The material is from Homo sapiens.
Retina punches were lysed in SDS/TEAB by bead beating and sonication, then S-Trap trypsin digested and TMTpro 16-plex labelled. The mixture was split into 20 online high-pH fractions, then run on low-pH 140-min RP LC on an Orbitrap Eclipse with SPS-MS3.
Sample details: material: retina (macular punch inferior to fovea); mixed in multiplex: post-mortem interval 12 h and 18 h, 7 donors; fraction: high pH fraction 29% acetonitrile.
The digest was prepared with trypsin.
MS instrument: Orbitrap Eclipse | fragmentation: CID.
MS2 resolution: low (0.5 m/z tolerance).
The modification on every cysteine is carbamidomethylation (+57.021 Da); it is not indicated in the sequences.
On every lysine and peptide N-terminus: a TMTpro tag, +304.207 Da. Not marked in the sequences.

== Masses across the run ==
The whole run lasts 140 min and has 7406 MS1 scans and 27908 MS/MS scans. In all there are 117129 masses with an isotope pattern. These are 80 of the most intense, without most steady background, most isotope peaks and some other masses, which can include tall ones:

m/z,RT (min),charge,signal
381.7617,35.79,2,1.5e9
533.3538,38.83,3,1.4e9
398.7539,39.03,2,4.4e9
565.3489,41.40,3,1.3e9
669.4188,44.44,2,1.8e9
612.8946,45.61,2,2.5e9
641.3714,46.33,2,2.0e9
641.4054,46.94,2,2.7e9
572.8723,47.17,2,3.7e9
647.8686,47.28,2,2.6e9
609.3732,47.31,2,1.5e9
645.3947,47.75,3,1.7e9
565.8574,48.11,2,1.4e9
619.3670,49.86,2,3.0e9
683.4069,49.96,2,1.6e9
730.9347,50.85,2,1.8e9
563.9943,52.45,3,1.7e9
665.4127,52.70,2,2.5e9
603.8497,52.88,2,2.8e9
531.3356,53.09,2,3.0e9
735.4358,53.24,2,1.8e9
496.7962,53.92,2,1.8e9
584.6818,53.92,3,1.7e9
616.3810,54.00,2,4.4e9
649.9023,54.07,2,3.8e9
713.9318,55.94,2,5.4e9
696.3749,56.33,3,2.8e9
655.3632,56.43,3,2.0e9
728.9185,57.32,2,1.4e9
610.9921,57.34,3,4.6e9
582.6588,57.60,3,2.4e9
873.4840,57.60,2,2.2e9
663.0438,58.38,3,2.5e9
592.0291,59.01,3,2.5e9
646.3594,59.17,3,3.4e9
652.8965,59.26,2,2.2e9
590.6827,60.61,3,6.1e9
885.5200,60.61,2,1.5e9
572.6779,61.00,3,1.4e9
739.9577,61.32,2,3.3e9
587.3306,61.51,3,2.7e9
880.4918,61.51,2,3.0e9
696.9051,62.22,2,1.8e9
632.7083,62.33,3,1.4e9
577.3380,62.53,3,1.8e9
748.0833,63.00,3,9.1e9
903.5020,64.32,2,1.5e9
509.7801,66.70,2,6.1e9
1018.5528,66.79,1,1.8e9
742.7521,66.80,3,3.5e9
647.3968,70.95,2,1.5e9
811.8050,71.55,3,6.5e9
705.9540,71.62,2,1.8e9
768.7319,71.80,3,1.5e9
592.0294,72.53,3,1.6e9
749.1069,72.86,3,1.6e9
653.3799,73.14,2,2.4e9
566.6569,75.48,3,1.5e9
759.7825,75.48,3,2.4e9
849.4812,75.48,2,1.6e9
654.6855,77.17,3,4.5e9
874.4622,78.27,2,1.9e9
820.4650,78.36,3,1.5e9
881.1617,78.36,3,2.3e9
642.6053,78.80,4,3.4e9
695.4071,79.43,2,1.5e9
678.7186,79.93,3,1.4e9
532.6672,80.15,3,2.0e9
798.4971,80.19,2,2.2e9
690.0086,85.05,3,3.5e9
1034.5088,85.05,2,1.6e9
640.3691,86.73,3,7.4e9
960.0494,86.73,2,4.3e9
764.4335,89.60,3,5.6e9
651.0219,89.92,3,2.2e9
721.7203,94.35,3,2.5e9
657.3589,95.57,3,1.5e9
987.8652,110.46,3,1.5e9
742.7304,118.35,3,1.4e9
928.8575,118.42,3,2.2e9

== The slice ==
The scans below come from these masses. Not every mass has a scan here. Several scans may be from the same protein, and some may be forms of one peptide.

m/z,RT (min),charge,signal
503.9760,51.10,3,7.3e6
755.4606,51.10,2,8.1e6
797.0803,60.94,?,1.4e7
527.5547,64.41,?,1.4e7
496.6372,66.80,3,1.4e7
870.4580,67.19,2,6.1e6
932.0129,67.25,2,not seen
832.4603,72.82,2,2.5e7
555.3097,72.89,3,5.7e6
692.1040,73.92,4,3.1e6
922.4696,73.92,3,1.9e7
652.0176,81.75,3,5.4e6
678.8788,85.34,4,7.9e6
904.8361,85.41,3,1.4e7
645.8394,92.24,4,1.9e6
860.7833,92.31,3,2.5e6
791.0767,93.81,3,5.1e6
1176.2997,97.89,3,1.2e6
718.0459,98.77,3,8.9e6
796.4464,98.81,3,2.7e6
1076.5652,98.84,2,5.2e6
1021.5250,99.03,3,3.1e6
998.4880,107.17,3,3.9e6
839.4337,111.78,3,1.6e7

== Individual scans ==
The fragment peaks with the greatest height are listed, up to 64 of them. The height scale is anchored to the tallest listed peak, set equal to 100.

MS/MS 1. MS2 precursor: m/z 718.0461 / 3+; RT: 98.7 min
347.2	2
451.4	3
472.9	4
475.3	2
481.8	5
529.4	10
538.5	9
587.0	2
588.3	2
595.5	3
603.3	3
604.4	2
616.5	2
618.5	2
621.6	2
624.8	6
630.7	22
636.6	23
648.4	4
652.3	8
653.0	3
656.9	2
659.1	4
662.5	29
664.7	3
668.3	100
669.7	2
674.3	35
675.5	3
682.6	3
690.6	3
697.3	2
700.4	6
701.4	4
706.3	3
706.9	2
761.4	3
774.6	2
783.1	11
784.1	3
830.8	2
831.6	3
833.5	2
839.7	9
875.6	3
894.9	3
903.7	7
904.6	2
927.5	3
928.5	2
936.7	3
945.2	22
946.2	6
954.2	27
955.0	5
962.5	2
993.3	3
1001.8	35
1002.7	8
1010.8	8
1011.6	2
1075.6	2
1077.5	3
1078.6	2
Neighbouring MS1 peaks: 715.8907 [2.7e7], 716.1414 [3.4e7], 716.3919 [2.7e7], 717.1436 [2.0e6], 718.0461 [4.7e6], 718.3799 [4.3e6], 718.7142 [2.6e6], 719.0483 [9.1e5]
Likeliest peptide: EDVLNSLNNNFLQTLN
Confidence in the match: 90%
Peak annotations: 475.3 = y4, 538.5 = b7++, 588.3 = y5, 648.4 = b3, 761.4 = b4, 783.1 = b11++, 839.7 = b12++, 875.6 = b5, 954.2 = b14++, 1001.8 = b15-H2O++, 1010.8 = b15++, 1077.5 = y9, 1078.6 = y9 isotope

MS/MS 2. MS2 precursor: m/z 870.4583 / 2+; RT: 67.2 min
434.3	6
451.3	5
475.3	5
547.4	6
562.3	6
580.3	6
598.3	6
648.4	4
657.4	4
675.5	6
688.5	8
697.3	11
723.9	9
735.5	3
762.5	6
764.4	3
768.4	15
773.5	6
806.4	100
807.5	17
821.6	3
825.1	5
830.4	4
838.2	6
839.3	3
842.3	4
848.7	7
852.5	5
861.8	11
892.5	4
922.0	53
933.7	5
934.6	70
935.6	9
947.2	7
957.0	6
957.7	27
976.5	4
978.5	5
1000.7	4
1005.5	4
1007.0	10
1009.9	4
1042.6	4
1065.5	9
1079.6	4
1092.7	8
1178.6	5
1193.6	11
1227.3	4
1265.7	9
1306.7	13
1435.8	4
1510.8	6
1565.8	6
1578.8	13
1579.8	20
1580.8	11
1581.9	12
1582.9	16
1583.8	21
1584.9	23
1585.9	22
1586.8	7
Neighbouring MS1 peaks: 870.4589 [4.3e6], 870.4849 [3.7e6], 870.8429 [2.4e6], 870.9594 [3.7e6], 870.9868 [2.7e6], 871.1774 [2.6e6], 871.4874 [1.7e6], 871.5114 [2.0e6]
Likeliest peptide: GLSISGN[Deamidated]GPCLGFR
Confidence in the match: 80%
Peak annotations: 562.3 = b3, 657.4 = b4-H2O, 675.5 = b4, 762.5 = b5, 806.4 = y7, 807.5 = y7 isotope, 861.8 = p-H2O++, 934.6 = b7, 935.6 = b7 isotope, 978.5 = y9, 1065.5 = y10, 1178.6 = y11, 1265.7 = y12, 1565.8 = b13

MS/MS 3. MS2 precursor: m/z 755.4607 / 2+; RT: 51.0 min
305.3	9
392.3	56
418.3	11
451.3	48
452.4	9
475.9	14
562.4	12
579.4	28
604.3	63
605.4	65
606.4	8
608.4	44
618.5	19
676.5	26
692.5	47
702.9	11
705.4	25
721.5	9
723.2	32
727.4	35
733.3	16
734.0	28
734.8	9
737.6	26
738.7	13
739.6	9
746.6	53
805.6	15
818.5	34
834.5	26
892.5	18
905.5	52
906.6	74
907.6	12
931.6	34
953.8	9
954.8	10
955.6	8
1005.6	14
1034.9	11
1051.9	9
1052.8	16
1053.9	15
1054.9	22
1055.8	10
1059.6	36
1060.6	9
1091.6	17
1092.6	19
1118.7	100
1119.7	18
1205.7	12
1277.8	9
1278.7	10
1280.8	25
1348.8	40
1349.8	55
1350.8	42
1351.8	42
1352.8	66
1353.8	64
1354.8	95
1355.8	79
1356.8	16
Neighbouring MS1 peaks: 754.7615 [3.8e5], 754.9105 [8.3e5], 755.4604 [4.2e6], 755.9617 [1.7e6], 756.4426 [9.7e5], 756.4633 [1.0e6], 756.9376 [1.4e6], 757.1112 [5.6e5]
Likeliest peptide: SILSEAPGK
Confidence in the match: 98%
Peak annotations: 392.3 = b1, 451.3 = y1, 452.4 = y1 isotope, 605.4 = y3, 606.4 = y3 isotope, 618.5 = b3, 676.5 = y4, 705.4 = b4, 746.6 = p-H2O++, 805.6 = y5, 834.5 = b5, 892.5 = y6, 905.5 = b6, 1005.6 = y7, 1059.6 = b8, 1060.6 = b8 isotope, 1118.7 = y8, 1119.7 = y8 isotope

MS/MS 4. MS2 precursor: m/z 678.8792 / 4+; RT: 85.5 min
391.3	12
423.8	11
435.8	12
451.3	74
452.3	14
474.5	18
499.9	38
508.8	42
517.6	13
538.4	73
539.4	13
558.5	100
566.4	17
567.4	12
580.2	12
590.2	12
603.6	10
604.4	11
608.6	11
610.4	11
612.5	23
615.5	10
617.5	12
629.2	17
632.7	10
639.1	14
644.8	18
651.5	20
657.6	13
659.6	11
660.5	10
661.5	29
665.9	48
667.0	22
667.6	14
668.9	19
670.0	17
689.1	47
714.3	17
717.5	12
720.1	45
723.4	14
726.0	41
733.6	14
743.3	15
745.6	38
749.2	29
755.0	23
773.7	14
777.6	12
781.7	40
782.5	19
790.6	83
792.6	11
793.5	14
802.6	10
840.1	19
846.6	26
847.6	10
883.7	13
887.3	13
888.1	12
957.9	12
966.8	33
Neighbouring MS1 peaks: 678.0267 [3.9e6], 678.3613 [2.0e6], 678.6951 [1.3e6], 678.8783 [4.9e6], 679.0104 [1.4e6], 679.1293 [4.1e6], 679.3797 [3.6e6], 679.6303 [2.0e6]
Likeliest peptide: VLSLETSVNELNSQLNESK
Confidence in the match: 99%
Peak annotations: 451.3 = y1, 452.3 = y1 isotope, 538.4 = y2, 539.4 = y2 isotope, 604.4 = b3, 668.9 = y9++, 689.1 = b10++, 717.5 = b4, 733.6 = y10++, 745.6 = b11++, 781.7 = y4 or y11-H2O++, 790.6 = y11++, 802.6 = b12++, 840.1 = y12++, 846.6 = b5, 847.6 = b5 isotope, 883.7 = y13++, 966.8 = b15++

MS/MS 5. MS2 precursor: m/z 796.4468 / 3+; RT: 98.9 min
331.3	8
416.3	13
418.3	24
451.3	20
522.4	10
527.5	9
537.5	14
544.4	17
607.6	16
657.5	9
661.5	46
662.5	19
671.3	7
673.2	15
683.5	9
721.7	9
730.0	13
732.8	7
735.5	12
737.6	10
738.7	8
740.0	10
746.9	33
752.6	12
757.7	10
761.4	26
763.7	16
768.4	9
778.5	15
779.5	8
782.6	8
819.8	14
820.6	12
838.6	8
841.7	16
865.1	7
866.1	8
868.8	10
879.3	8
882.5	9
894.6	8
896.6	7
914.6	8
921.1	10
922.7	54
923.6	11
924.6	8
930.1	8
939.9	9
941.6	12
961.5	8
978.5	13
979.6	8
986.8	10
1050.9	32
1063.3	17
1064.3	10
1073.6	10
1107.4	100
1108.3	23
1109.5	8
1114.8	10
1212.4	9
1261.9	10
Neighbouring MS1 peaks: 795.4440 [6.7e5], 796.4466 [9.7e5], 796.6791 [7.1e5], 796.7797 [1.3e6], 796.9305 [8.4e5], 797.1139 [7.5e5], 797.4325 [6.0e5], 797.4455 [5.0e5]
Likeliest peptide: SQIQAQISALEEQLQQIR
Confidence in the match: 90%
Peak annotations: 416.3 = y3, 522.4 = y8++, 544.4 = y4, 607.6 = b9-H2O++, 657.5 = y5, 673.2 = b10++, 737.6 = b11++, 761.4 = b4, 768.4 = y6-NH3, 778.5 = y13++, 866.1 = b13++, 896.6 = y7-H2O, 914.6 = y7, 922.7 = b14++, 986.8 = b15++, 1050.9 = b16++, 1073.6 = b7, 1107.4 = b17++

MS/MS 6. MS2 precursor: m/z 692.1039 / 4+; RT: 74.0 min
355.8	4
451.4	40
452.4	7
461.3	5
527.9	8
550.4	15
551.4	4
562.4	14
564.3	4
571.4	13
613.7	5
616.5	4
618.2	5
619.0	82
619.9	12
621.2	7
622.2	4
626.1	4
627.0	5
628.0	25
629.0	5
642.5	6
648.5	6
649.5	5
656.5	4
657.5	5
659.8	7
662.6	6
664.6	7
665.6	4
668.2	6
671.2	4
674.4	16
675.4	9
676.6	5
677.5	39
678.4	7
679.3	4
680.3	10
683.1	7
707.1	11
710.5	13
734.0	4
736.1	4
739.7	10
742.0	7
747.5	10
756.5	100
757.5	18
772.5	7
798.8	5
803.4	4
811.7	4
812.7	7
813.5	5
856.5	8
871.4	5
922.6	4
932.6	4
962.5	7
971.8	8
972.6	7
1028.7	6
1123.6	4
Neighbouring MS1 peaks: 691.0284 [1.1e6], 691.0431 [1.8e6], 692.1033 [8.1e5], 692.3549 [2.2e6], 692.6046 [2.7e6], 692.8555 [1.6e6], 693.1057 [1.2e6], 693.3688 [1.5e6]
Likeliest peptide: LCGSGFQSIVN[Deamidated]GCQEICVK
Confidence in the match: 85%
Alternatives: LCGSGFQSIVNGCQ[Deamidated]EICVK (5%)
Peak annotations, taking the likeliest candidate: 451.4 = y1, 452.4 = y1 isotope, 527.9 = b7++, 550.4 = y2, 551.4 = y2 isotope, 571.4 = b8++, 619.0 = b9-H2O++, 628.0 = b9++, 677.5 = b10++, 707.1 = y9++, 710.5 = y3, 747.5 = y10-H2O++, 756.5 = y10++, 856.5 = y12++, 1123.6 = b8-H2O

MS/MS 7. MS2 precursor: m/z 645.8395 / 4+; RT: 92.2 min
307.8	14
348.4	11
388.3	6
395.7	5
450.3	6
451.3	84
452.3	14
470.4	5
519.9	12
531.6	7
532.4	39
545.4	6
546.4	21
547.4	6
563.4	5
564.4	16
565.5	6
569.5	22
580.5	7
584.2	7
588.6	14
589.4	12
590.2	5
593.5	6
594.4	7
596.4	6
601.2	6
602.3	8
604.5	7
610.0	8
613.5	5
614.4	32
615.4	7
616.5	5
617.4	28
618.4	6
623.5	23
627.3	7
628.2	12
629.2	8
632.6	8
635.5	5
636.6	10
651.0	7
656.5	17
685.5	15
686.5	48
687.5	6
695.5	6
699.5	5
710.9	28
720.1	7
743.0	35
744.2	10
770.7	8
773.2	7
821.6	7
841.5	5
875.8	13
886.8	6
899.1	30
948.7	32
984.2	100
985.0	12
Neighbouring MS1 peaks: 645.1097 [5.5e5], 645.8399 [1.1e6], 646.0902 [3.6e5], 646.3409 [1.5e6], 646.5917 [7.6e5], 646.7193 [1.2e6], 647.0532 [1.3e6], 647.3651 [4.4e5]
Likeliest peptide: SMATIMTDEIFHDVAYK
Confidence in the match: 99%
Peak annotations: 307.8 = y2++, 348.4 = b4++, 451.3 = y1, 452.3 = y1 isotope, 569.5 = b8-H2O++, 594.4 = b3, 614.4 = y2, 615.4 = y2 isotope, 685.5 = y3, 695.5 = b4, 699.5 = b10++, 770.7 = y10++, 821.6 = y11++, 841.5 = b12++, 899.1 = b13++, 948.7 = b14++, 984.2 = b15++

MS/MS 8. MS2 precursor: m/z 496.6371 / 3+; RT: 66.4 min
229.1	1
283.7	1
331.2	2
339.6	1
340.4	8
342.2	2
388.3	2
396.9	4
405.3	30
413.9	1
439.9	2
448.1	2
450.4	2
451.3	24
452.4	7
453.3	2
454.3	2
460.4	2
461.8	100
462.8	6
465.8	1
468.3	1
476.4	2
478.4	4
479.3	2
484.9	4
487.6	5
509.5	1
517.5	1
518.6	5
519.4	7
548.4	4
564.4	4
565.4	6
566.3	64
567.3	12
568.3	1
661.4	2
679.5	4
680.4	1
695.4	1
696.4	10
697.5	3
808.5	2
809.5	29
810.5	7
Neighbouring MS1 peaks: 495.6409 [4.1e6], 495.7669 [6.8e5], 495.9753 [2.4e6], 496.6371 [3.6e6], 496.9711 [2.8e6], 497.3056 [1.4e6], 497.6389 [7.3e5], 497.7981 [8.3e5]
Likeliest peptide: YVELLDK
Confidence in the match: 99%
Peak annotations: 340.4 = y3++, 405.3 = b4++, 451.3 = y1, 452.4 = y1 isotope, 519.4 = b6++, 548.4 = y2-H2O, 566.3 = y2, 661.4 = y3-H2O, 679.5 = y3, 680.4 = y3 isotope, 696.4 = b3, 697.5 = b3 isotope, 809.5 = b4, 810.5 = b4 isotope

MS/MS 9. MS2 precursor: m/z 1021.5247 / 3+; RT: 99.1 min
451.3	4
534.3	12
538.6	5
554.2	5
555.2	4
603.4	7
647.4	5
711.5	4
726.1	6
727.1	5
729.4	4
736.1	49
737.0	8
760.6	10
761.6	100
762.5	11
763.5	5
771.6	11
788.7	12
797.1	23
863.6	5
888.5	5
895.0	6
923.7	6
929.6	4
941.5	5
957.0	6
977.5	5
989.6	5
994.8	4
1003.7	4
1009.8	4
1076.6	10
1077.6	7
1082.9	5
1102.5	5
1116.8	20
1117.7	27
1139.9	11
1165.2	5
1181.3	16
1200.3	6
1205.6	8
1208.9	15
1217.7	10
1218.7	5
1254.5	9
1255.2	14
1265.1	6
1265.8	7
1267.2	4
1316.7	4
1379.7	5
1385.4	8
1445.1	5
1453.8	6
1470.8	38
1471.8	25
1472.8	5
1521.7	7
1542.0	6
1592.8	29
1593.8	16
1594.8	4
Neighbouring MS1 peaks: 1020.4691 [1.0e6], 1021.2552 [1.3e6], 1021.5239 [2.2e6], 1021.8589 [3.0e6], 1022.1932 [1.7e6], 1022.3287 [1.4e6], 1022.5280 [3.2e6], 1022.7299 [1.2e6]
Likeliest peptide: VSTGDVNVEMNAAPGVDLTQLLNNMR
Confidence in the match: 99%
Peak annotations: 534.3 = y4, 647.4 = y5, 736.1 = y13++, 760.6 = y6, 761.6 = b12++, 771.6 = y14++, 797.1 = b13++, 863.6 = b6, 888.5 = y7, 923.7 = b16++, 929.6 = y17++, 977.5 = b7, 989.6 = y8, 1076.6 = b8, 1077.6 = b8 isotope, 1102.5 = y9, 1205.6 = b9, 1208.9 = b21++, 1217.7 = y10, 1218.7 = y10 isotope, 1265.1 = b22++, 1316.7 = y11, 1470.8 = y13, 1471.8 = y13 isotope, 1521.7 = b12, 1542.0 = y14, 1592.8 = b13, 1593.8 = b13 isotope

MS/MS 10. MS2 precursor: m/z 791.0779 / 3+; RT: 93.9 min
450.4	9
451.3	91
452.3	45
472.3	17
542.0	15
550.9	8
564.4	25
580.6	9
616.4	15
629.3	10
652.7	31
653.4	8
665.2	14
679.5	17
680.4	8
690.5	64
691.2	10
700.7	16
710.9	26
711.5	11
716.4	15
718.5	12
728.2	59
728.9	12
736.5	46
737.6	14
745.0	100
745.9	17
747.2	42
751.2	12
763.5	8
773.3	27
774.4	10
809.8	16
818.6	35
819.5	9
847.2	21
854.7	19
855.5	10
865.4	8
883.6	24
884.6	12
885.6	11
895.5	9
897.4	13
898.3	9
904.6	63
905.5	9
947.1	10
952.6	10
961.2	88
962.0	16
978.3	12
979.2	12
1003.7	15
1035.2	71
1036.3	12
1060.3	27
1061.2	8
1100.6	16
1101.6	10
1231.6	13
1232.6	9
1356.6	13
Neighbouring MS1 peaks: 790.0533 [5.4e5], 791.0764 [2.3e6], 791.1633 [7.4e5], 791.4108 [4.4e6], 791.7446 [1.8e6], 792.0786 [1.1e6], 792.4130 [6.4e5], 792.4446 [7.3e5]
Likeliest peptide: FPSESTFMQEFGDLK
Confidence in the match: 99%
Peak annotations: 451.3 = y1, 542.0 = b7-H2O++, 550.9 = b7++, 564.4 = y2, 616.4 = b8++, 679.5 = y3, 718.5 = y4-H2O, 736.5 = y4, 737.6 = y4 isotope, 745.0 = b10++, 818.6 = b11++, 847.2 = b12++, 883.6 = y5, 884.6 = y5 isotope, 895.5 = b13-H2O++, 904.6 = b13++, 961.2 = b14++, 1100.6 = b7, 1101.6 = b7 isotope, 1231.6 = b8, 1232.6 = b8 isotope

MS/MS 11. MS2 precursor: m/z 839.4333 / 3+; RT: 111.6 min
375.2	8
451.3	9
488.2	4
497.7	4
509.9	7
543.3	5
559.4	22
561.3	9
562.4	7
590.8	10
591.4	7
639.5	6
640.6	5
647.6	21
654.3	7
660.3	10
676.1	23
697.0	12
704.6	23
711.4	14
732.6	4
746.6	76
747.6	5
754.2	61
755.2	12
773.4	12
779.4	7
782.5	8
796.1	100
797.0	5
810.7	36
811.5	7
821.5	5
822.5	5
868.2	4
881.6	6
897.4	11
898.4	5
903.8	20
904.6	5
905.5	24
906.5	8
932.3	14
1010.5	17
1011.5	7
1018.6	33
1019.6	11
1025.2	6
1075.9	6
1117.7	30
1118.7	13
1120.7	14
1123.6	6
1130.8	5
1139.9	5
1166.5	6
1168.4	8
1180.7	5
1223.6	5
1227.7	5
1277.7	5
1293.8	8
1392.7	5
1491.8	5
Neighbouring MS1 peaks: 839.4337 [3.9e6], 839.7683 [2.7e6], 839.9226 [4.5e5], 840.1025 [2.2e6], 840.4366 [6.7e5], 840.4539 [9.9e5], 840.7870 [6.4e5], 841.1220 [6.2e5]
Likeliest peptide: YLQTALEGLGGVIDAGGETQGY
Confidence in the match: 90%
Peak annotations: 451.3 = y4-NH3, 647.6 = b9++, 654.3 = y6, 676.1 = b10++, 704.6 = b11++, 711.4 = y7, 754.2 = b12++, 782.5 = y8, 810.7 = b13++ or b4, 868.2 = b14++, 881.6 = b5, 897.4 = y9, 898.4 = y9 isotope, 903.8 = b15++, 932.3 = b16++, 1010.5 = y10, 1011.5 = y10 isotope, 1075.9 = b19++, 1123.6 = b7, 1130.8 = b20-H2O++, 1139.9 = b20++, 1166.5 = y12, 1168.4 = b21++, 1180.7 = b8, 1223.6 = y13, 1293.8 = b9

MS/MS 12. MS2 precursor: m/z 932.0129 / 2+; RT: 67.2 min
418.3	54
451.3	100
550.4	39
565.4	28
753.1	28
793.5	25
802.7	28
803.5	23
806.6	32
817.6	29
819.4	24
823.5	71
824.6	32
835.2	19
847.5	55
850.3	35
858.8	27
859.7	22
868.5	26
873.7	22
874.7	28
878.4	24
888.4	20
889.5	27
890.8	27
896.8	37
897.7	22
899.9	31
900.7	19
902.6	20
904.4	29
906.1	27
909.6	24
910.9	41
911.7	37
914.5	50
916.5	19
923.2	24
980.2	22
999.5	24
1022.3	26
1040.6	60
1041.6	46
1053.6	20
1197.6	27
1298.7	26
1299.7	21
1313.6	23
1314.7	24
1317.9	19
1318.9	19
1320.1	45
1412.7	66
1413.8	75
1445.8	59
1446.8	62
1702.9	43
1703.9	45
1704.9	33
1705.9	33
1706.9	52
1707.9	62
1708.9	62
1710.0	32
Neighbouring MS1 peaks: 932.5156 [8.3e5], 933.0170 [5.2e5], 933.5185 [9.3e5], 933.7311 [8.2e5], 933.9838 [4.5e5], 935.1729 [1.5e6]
Likeliest peptide: IFTGSDDCLVK
Confidence in the match: 99%
Peak annotations: 418.3 = b1, 451.3 = y1, 550.4 = y2, 565.4 = b2, 823.5 = y4, 824.6 = y4 isotope, 923.2 = p-H2O++, 1040.6 = b7, 1041.6 = b7 isotope, 1053.6 = y6, 1197.6 = y8, 1298.7 = y9, 1299.7 = y9 isotope, 1313.6 = b9, 1314.7 = b9 isotope, 1412.7 = b10, 1445.8 = y10, 1446.8 = y10 isotope

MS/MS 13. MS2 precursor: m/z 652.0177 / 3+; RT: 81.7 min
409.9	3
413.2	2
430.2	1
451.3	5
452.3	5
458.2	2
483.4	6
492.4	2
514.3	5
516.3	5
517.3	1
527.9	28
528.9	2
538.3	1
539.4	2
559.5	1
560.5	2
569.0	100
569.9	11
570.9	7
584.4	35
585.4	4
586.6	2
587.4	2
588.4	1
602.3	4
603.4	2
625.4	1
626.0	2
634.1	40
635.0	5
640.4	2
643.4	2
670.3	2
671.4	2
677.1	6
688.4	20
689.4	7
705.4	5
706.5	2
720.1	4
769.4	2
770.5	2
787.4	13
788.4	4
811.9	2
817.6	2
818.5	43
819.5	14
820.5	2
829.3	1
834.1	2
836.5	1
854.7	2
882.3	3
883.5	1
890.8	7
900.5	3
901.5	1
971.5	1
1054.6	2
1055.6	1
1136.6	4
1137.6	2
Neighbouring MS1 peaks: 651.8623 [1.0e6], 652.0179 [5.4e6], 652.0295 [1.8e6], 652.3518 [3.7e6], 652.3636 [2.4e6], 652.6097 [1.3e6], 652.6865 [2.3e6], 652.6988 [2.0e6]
Likeliest peptide: AMELSFALVN[Deamidated]GNNIR
Confidence in the match: 80%
Alternatives: AMELSFALVNGN[Deamidated]NIR (5%)
Peak annotations, taking the likeliest candidate: 516.3 = y4, 517.3 = y4 isotope, 527.9 = b7++, 584.4 = b8++, 634.1 = b9++, 670.3 = y6-H2O, 688.4 = y6, 689.4 = y6 isotope, 720.1 = b11++, 787.4 = y7, 788.4 = y7 isotope, 818.5 = b5-H2O, 819.5 = b5-H2O isotope, 834.1 = b13++, 900.5 = y8, 901.5 = y8 isotope

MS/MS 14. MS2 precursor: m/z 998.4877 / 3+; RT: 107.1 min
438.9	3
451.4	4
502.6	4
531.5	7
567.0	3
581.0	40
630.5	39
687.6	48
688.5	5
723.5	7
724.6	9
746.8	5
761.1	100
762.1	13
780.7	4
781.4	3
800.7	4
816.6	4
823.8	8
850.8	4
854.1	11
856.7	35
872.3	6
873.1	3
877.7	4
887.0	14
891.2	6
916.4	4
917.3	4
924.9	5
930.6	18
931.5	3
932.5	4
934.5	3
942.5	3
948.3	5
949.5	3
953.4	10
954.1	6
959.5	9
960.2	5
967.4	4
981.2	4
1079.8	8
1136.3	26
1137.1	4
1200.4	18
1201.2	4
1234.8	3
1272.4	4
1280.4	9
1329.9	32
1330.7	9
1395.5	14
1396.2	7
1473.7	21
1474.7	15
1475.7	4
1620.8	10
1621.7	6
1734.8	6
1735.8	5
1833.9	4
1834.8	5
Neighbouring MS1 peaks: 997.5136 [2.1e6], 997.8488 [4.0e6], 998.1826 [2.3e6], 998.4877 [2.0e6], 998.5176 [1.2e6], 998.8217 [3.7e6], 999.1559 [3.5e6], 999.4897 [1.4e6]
Likeliest peptide: RDTAQQGVVNFPYDDFIQCVMSV
Confidence in the match: 99%
Peak annotations: 438.9 = b5++, 531.5 = b7++, 581.0 = b8++, 630.5 = b9++, 687.6 = b10++, 723.5 = y6, 761.1 = b11++, 891.2 = b13++, 1079.8 = b16++, 1136.3 = b17++, 1200.4 = b18++, 1280.4 = b19++, 1329.9 = b20++, 1395.5 = b21++, 1473.7 = y12, 1474.7 = y12 isotope, 1620.8 = y13, 1621.7 = y13 isotope, 1734.8 = y14, 1735.8 = y14 isotope, 1833.9 = y15, 1834.8 = y15 isotope

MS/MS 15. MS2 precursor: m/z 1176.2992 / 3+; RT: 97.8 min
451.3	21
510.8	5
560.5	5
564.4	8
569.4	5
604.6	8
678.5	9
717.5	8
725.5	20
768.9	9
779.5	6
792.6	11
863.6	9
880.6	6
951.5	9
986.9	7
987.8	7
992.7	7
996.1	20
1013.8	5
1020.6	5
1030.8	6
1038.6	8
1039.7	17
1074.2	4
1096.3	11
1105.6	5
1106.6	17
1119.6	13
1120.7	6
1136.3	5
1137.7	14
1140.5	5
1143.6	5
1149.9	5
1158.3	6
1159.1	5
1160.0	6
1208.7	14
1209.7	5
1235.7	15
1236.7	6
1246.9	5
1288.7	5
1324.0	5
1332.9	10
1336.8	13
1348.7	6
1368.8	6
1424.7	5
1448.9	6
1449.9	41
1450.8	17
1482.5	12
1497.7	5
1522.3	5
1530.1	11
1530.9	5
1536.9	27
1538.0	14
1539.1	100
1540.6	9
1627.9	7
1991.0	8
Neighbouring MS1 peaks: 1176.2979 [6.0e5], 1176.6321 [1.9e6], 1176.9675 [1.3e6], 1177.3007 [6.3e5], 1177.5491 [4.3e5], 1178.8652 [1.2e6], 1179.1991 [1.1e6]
Likeliest peptide: AVEIYASVAQLSPLDSETLENEANNIK
Confidence in the match: 99%
Peak annotations: 451.3 = y1, 564.4 = y2, 569.4 = b8++, 678.5 = y3, 717.5 = b4, 725.5 = y10++ or b11++, 768.9 = b12++, 792.6 = y4, 863.6 = y5, 880.6 = b5, 951.5 = b6, 992.7 = y6, 996.1 = y15++, 1020.6 = b7-H2O, 1038.6 = b7, 1039.7 = y16++ or b17++, 1096.3 = y17++, 1106.6 = y7, 1119.6 = b8-H2O, 1120.7 = b8-H2O isotope, 1137.7 = b8, 1160.0 = y18++, 1208.7 = b9, 1209.7 = b9 isotope, 1235.7 = y8, 1236.7 = y8 isotope, 1288.7 = y21++, 1332.9 = b22++, 1336.8 = b10, 1348.7 = y9, 1449.9 = y10 or b11, 1482.5 = b25++, 1530.1 = b26-H2O++, 1536.9 = b12, 1538.0 = b12 isotope, 1539.1 = b26++, 1991.0 = y15

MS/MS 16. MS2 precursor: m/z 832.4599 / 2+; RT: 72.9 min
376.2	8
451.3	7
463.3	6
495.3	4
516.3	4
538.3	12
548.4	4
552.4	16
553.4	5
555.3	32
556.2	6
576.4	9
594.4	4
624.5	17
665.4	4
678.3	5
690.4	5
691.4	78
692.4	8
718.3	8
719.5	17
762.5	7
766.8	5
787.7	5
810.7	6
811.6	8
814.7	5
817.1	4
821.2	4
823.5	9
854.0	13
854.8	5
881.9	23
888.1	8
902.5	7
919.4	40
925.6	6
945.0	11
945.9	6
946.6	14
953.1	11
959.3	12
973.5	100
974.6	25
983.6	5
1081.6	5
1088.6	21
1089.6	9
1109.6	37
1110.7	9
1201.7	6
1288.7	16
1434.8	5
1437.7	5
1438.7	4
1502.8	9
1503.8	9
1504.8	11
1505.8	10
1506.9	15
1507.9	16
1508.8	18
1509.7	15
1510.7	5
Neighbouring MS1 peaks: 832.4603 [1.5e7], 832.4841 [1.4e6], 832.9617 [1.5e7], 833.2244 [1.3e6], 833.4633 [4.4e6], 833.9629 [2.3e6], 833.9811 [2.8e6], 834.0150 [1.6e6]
Likeliest peptide: ASLN[Deamidated]AALYPPWR
Confidence in the match: 99%
Peak annotations: 376.2 = b1, 463.3 = b2, 538.3 = y4-NH3, 548.4 = a3, 555.3 = y4, 556.2 = y4 isotope, 576.4 = b3, 691.4 = b4, 692.4 = b4 isotope, 718.3 = y5, 762.5 = b5, 823.5 = p-H2O++, 902.5 = y7, 946.6 = b7, 973.5 = y8, 974.6 = y8 isotope, 1081.6 = a8, 1088.6 = y9, 1089.6 = y9 isotope, 1109.6 = b8, 1110.7 = b8 isotope, 1201.7 = y10, 1288.7 = y11

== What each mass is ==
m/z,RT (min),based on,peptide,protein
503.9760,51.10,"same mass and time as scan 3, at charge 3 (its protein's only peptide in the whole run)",SILSEAPGK,MUL1 (rests on one peptide)
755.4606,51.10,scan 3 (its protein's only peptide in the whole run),SILSEAPGK,MUL1 (rests on one peptide)
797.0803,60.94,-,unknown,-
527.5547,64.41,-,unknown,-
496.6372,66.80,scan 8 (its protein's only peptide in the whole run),YVELLDK,AP1S1 (or a close relative) (rests on one peptide)
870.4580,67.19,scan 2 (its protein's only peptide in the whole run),GLSISGN[Deamidated]GPCLGFR (uncertain),"ACSL6, if the peptide is right (rests on one peptide)"
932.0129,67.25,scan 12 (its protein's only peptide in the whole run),IFTGSDDCLVK,BRWD1 (or a close relative) (rests on one peptide)
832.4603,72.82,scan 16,ASLN[Deamidated]AALYPPWR,ROM1
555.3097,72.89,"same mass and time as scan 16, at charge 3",ASLN[Deamidated]AALYPPWR,ROM1
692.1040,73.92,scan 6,LCGSGFQSIVN[Deamidated]GCQEICVK (site uncertain),ACAA2
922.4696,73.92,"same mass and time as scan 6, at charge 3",LCGSGFQSIVN[Deamidated]GCQEICVK (site uncertain),ACAA2
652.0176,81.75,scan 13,AMELSFALVN[Deamidated]GNNIR (site uncertain),AP1G1
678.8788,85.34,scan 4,VLSLETSVNELNSQLNESK,EEA1
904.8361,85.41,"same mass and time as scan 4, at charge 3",VLSLETSVNELNSQLNESK,EEA1
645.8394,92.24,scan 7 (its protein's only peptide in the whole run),SMATIMTDEIFHDVAYK,SLC4A8 (rests on one peptide)
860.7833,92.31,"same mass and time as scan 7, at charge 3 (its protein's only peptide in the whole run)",SMATIMTDEIFHDVAYK,SLC4A8 (rests on one peptide)
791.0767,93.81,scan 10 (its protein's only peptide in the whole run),FPSESTFMQEFGDLK,CHD9 (rests on one peptide)
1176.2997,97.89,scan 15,AVEIYASVAQLSPLDSETLENEANNIK,LAMC1
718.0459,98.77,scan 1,EDVLNSLNNNFLQTLN,CUL3
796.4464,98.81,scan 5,SQIQAQISALEEQLQQIR,"KRT10 (or a close relative), a contaminant"
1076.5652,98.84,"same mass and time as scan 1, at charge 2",EDVLNSLNNNFLQTLN,CUL3
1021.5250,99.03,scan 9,VSTGDVNVEMNAAPGVDLTQLLNNMR,"KRT10 (or a close relative), a contaminant"
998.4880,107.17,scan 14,RDTAQQGVVNFPYDDFIQCVMSV,SRI
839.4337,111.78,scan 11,YLQTALEGLGGVIDAGGETQGY,ROM1

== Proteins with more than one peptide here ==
- Scans 5 and 9: 2 peptides of Keratin, type I cytoskeletal 10 (KRT10, P13645), a common contaminant. These scans cover residues 297-322 and 405-422 of its 584 residues.
- Scans 11 and 16: 2 peptides of Rod outer segment membrane protein 1 (ROM1, Q03395). These scans cover residues 86-97 and 288-309 of its 351 residues.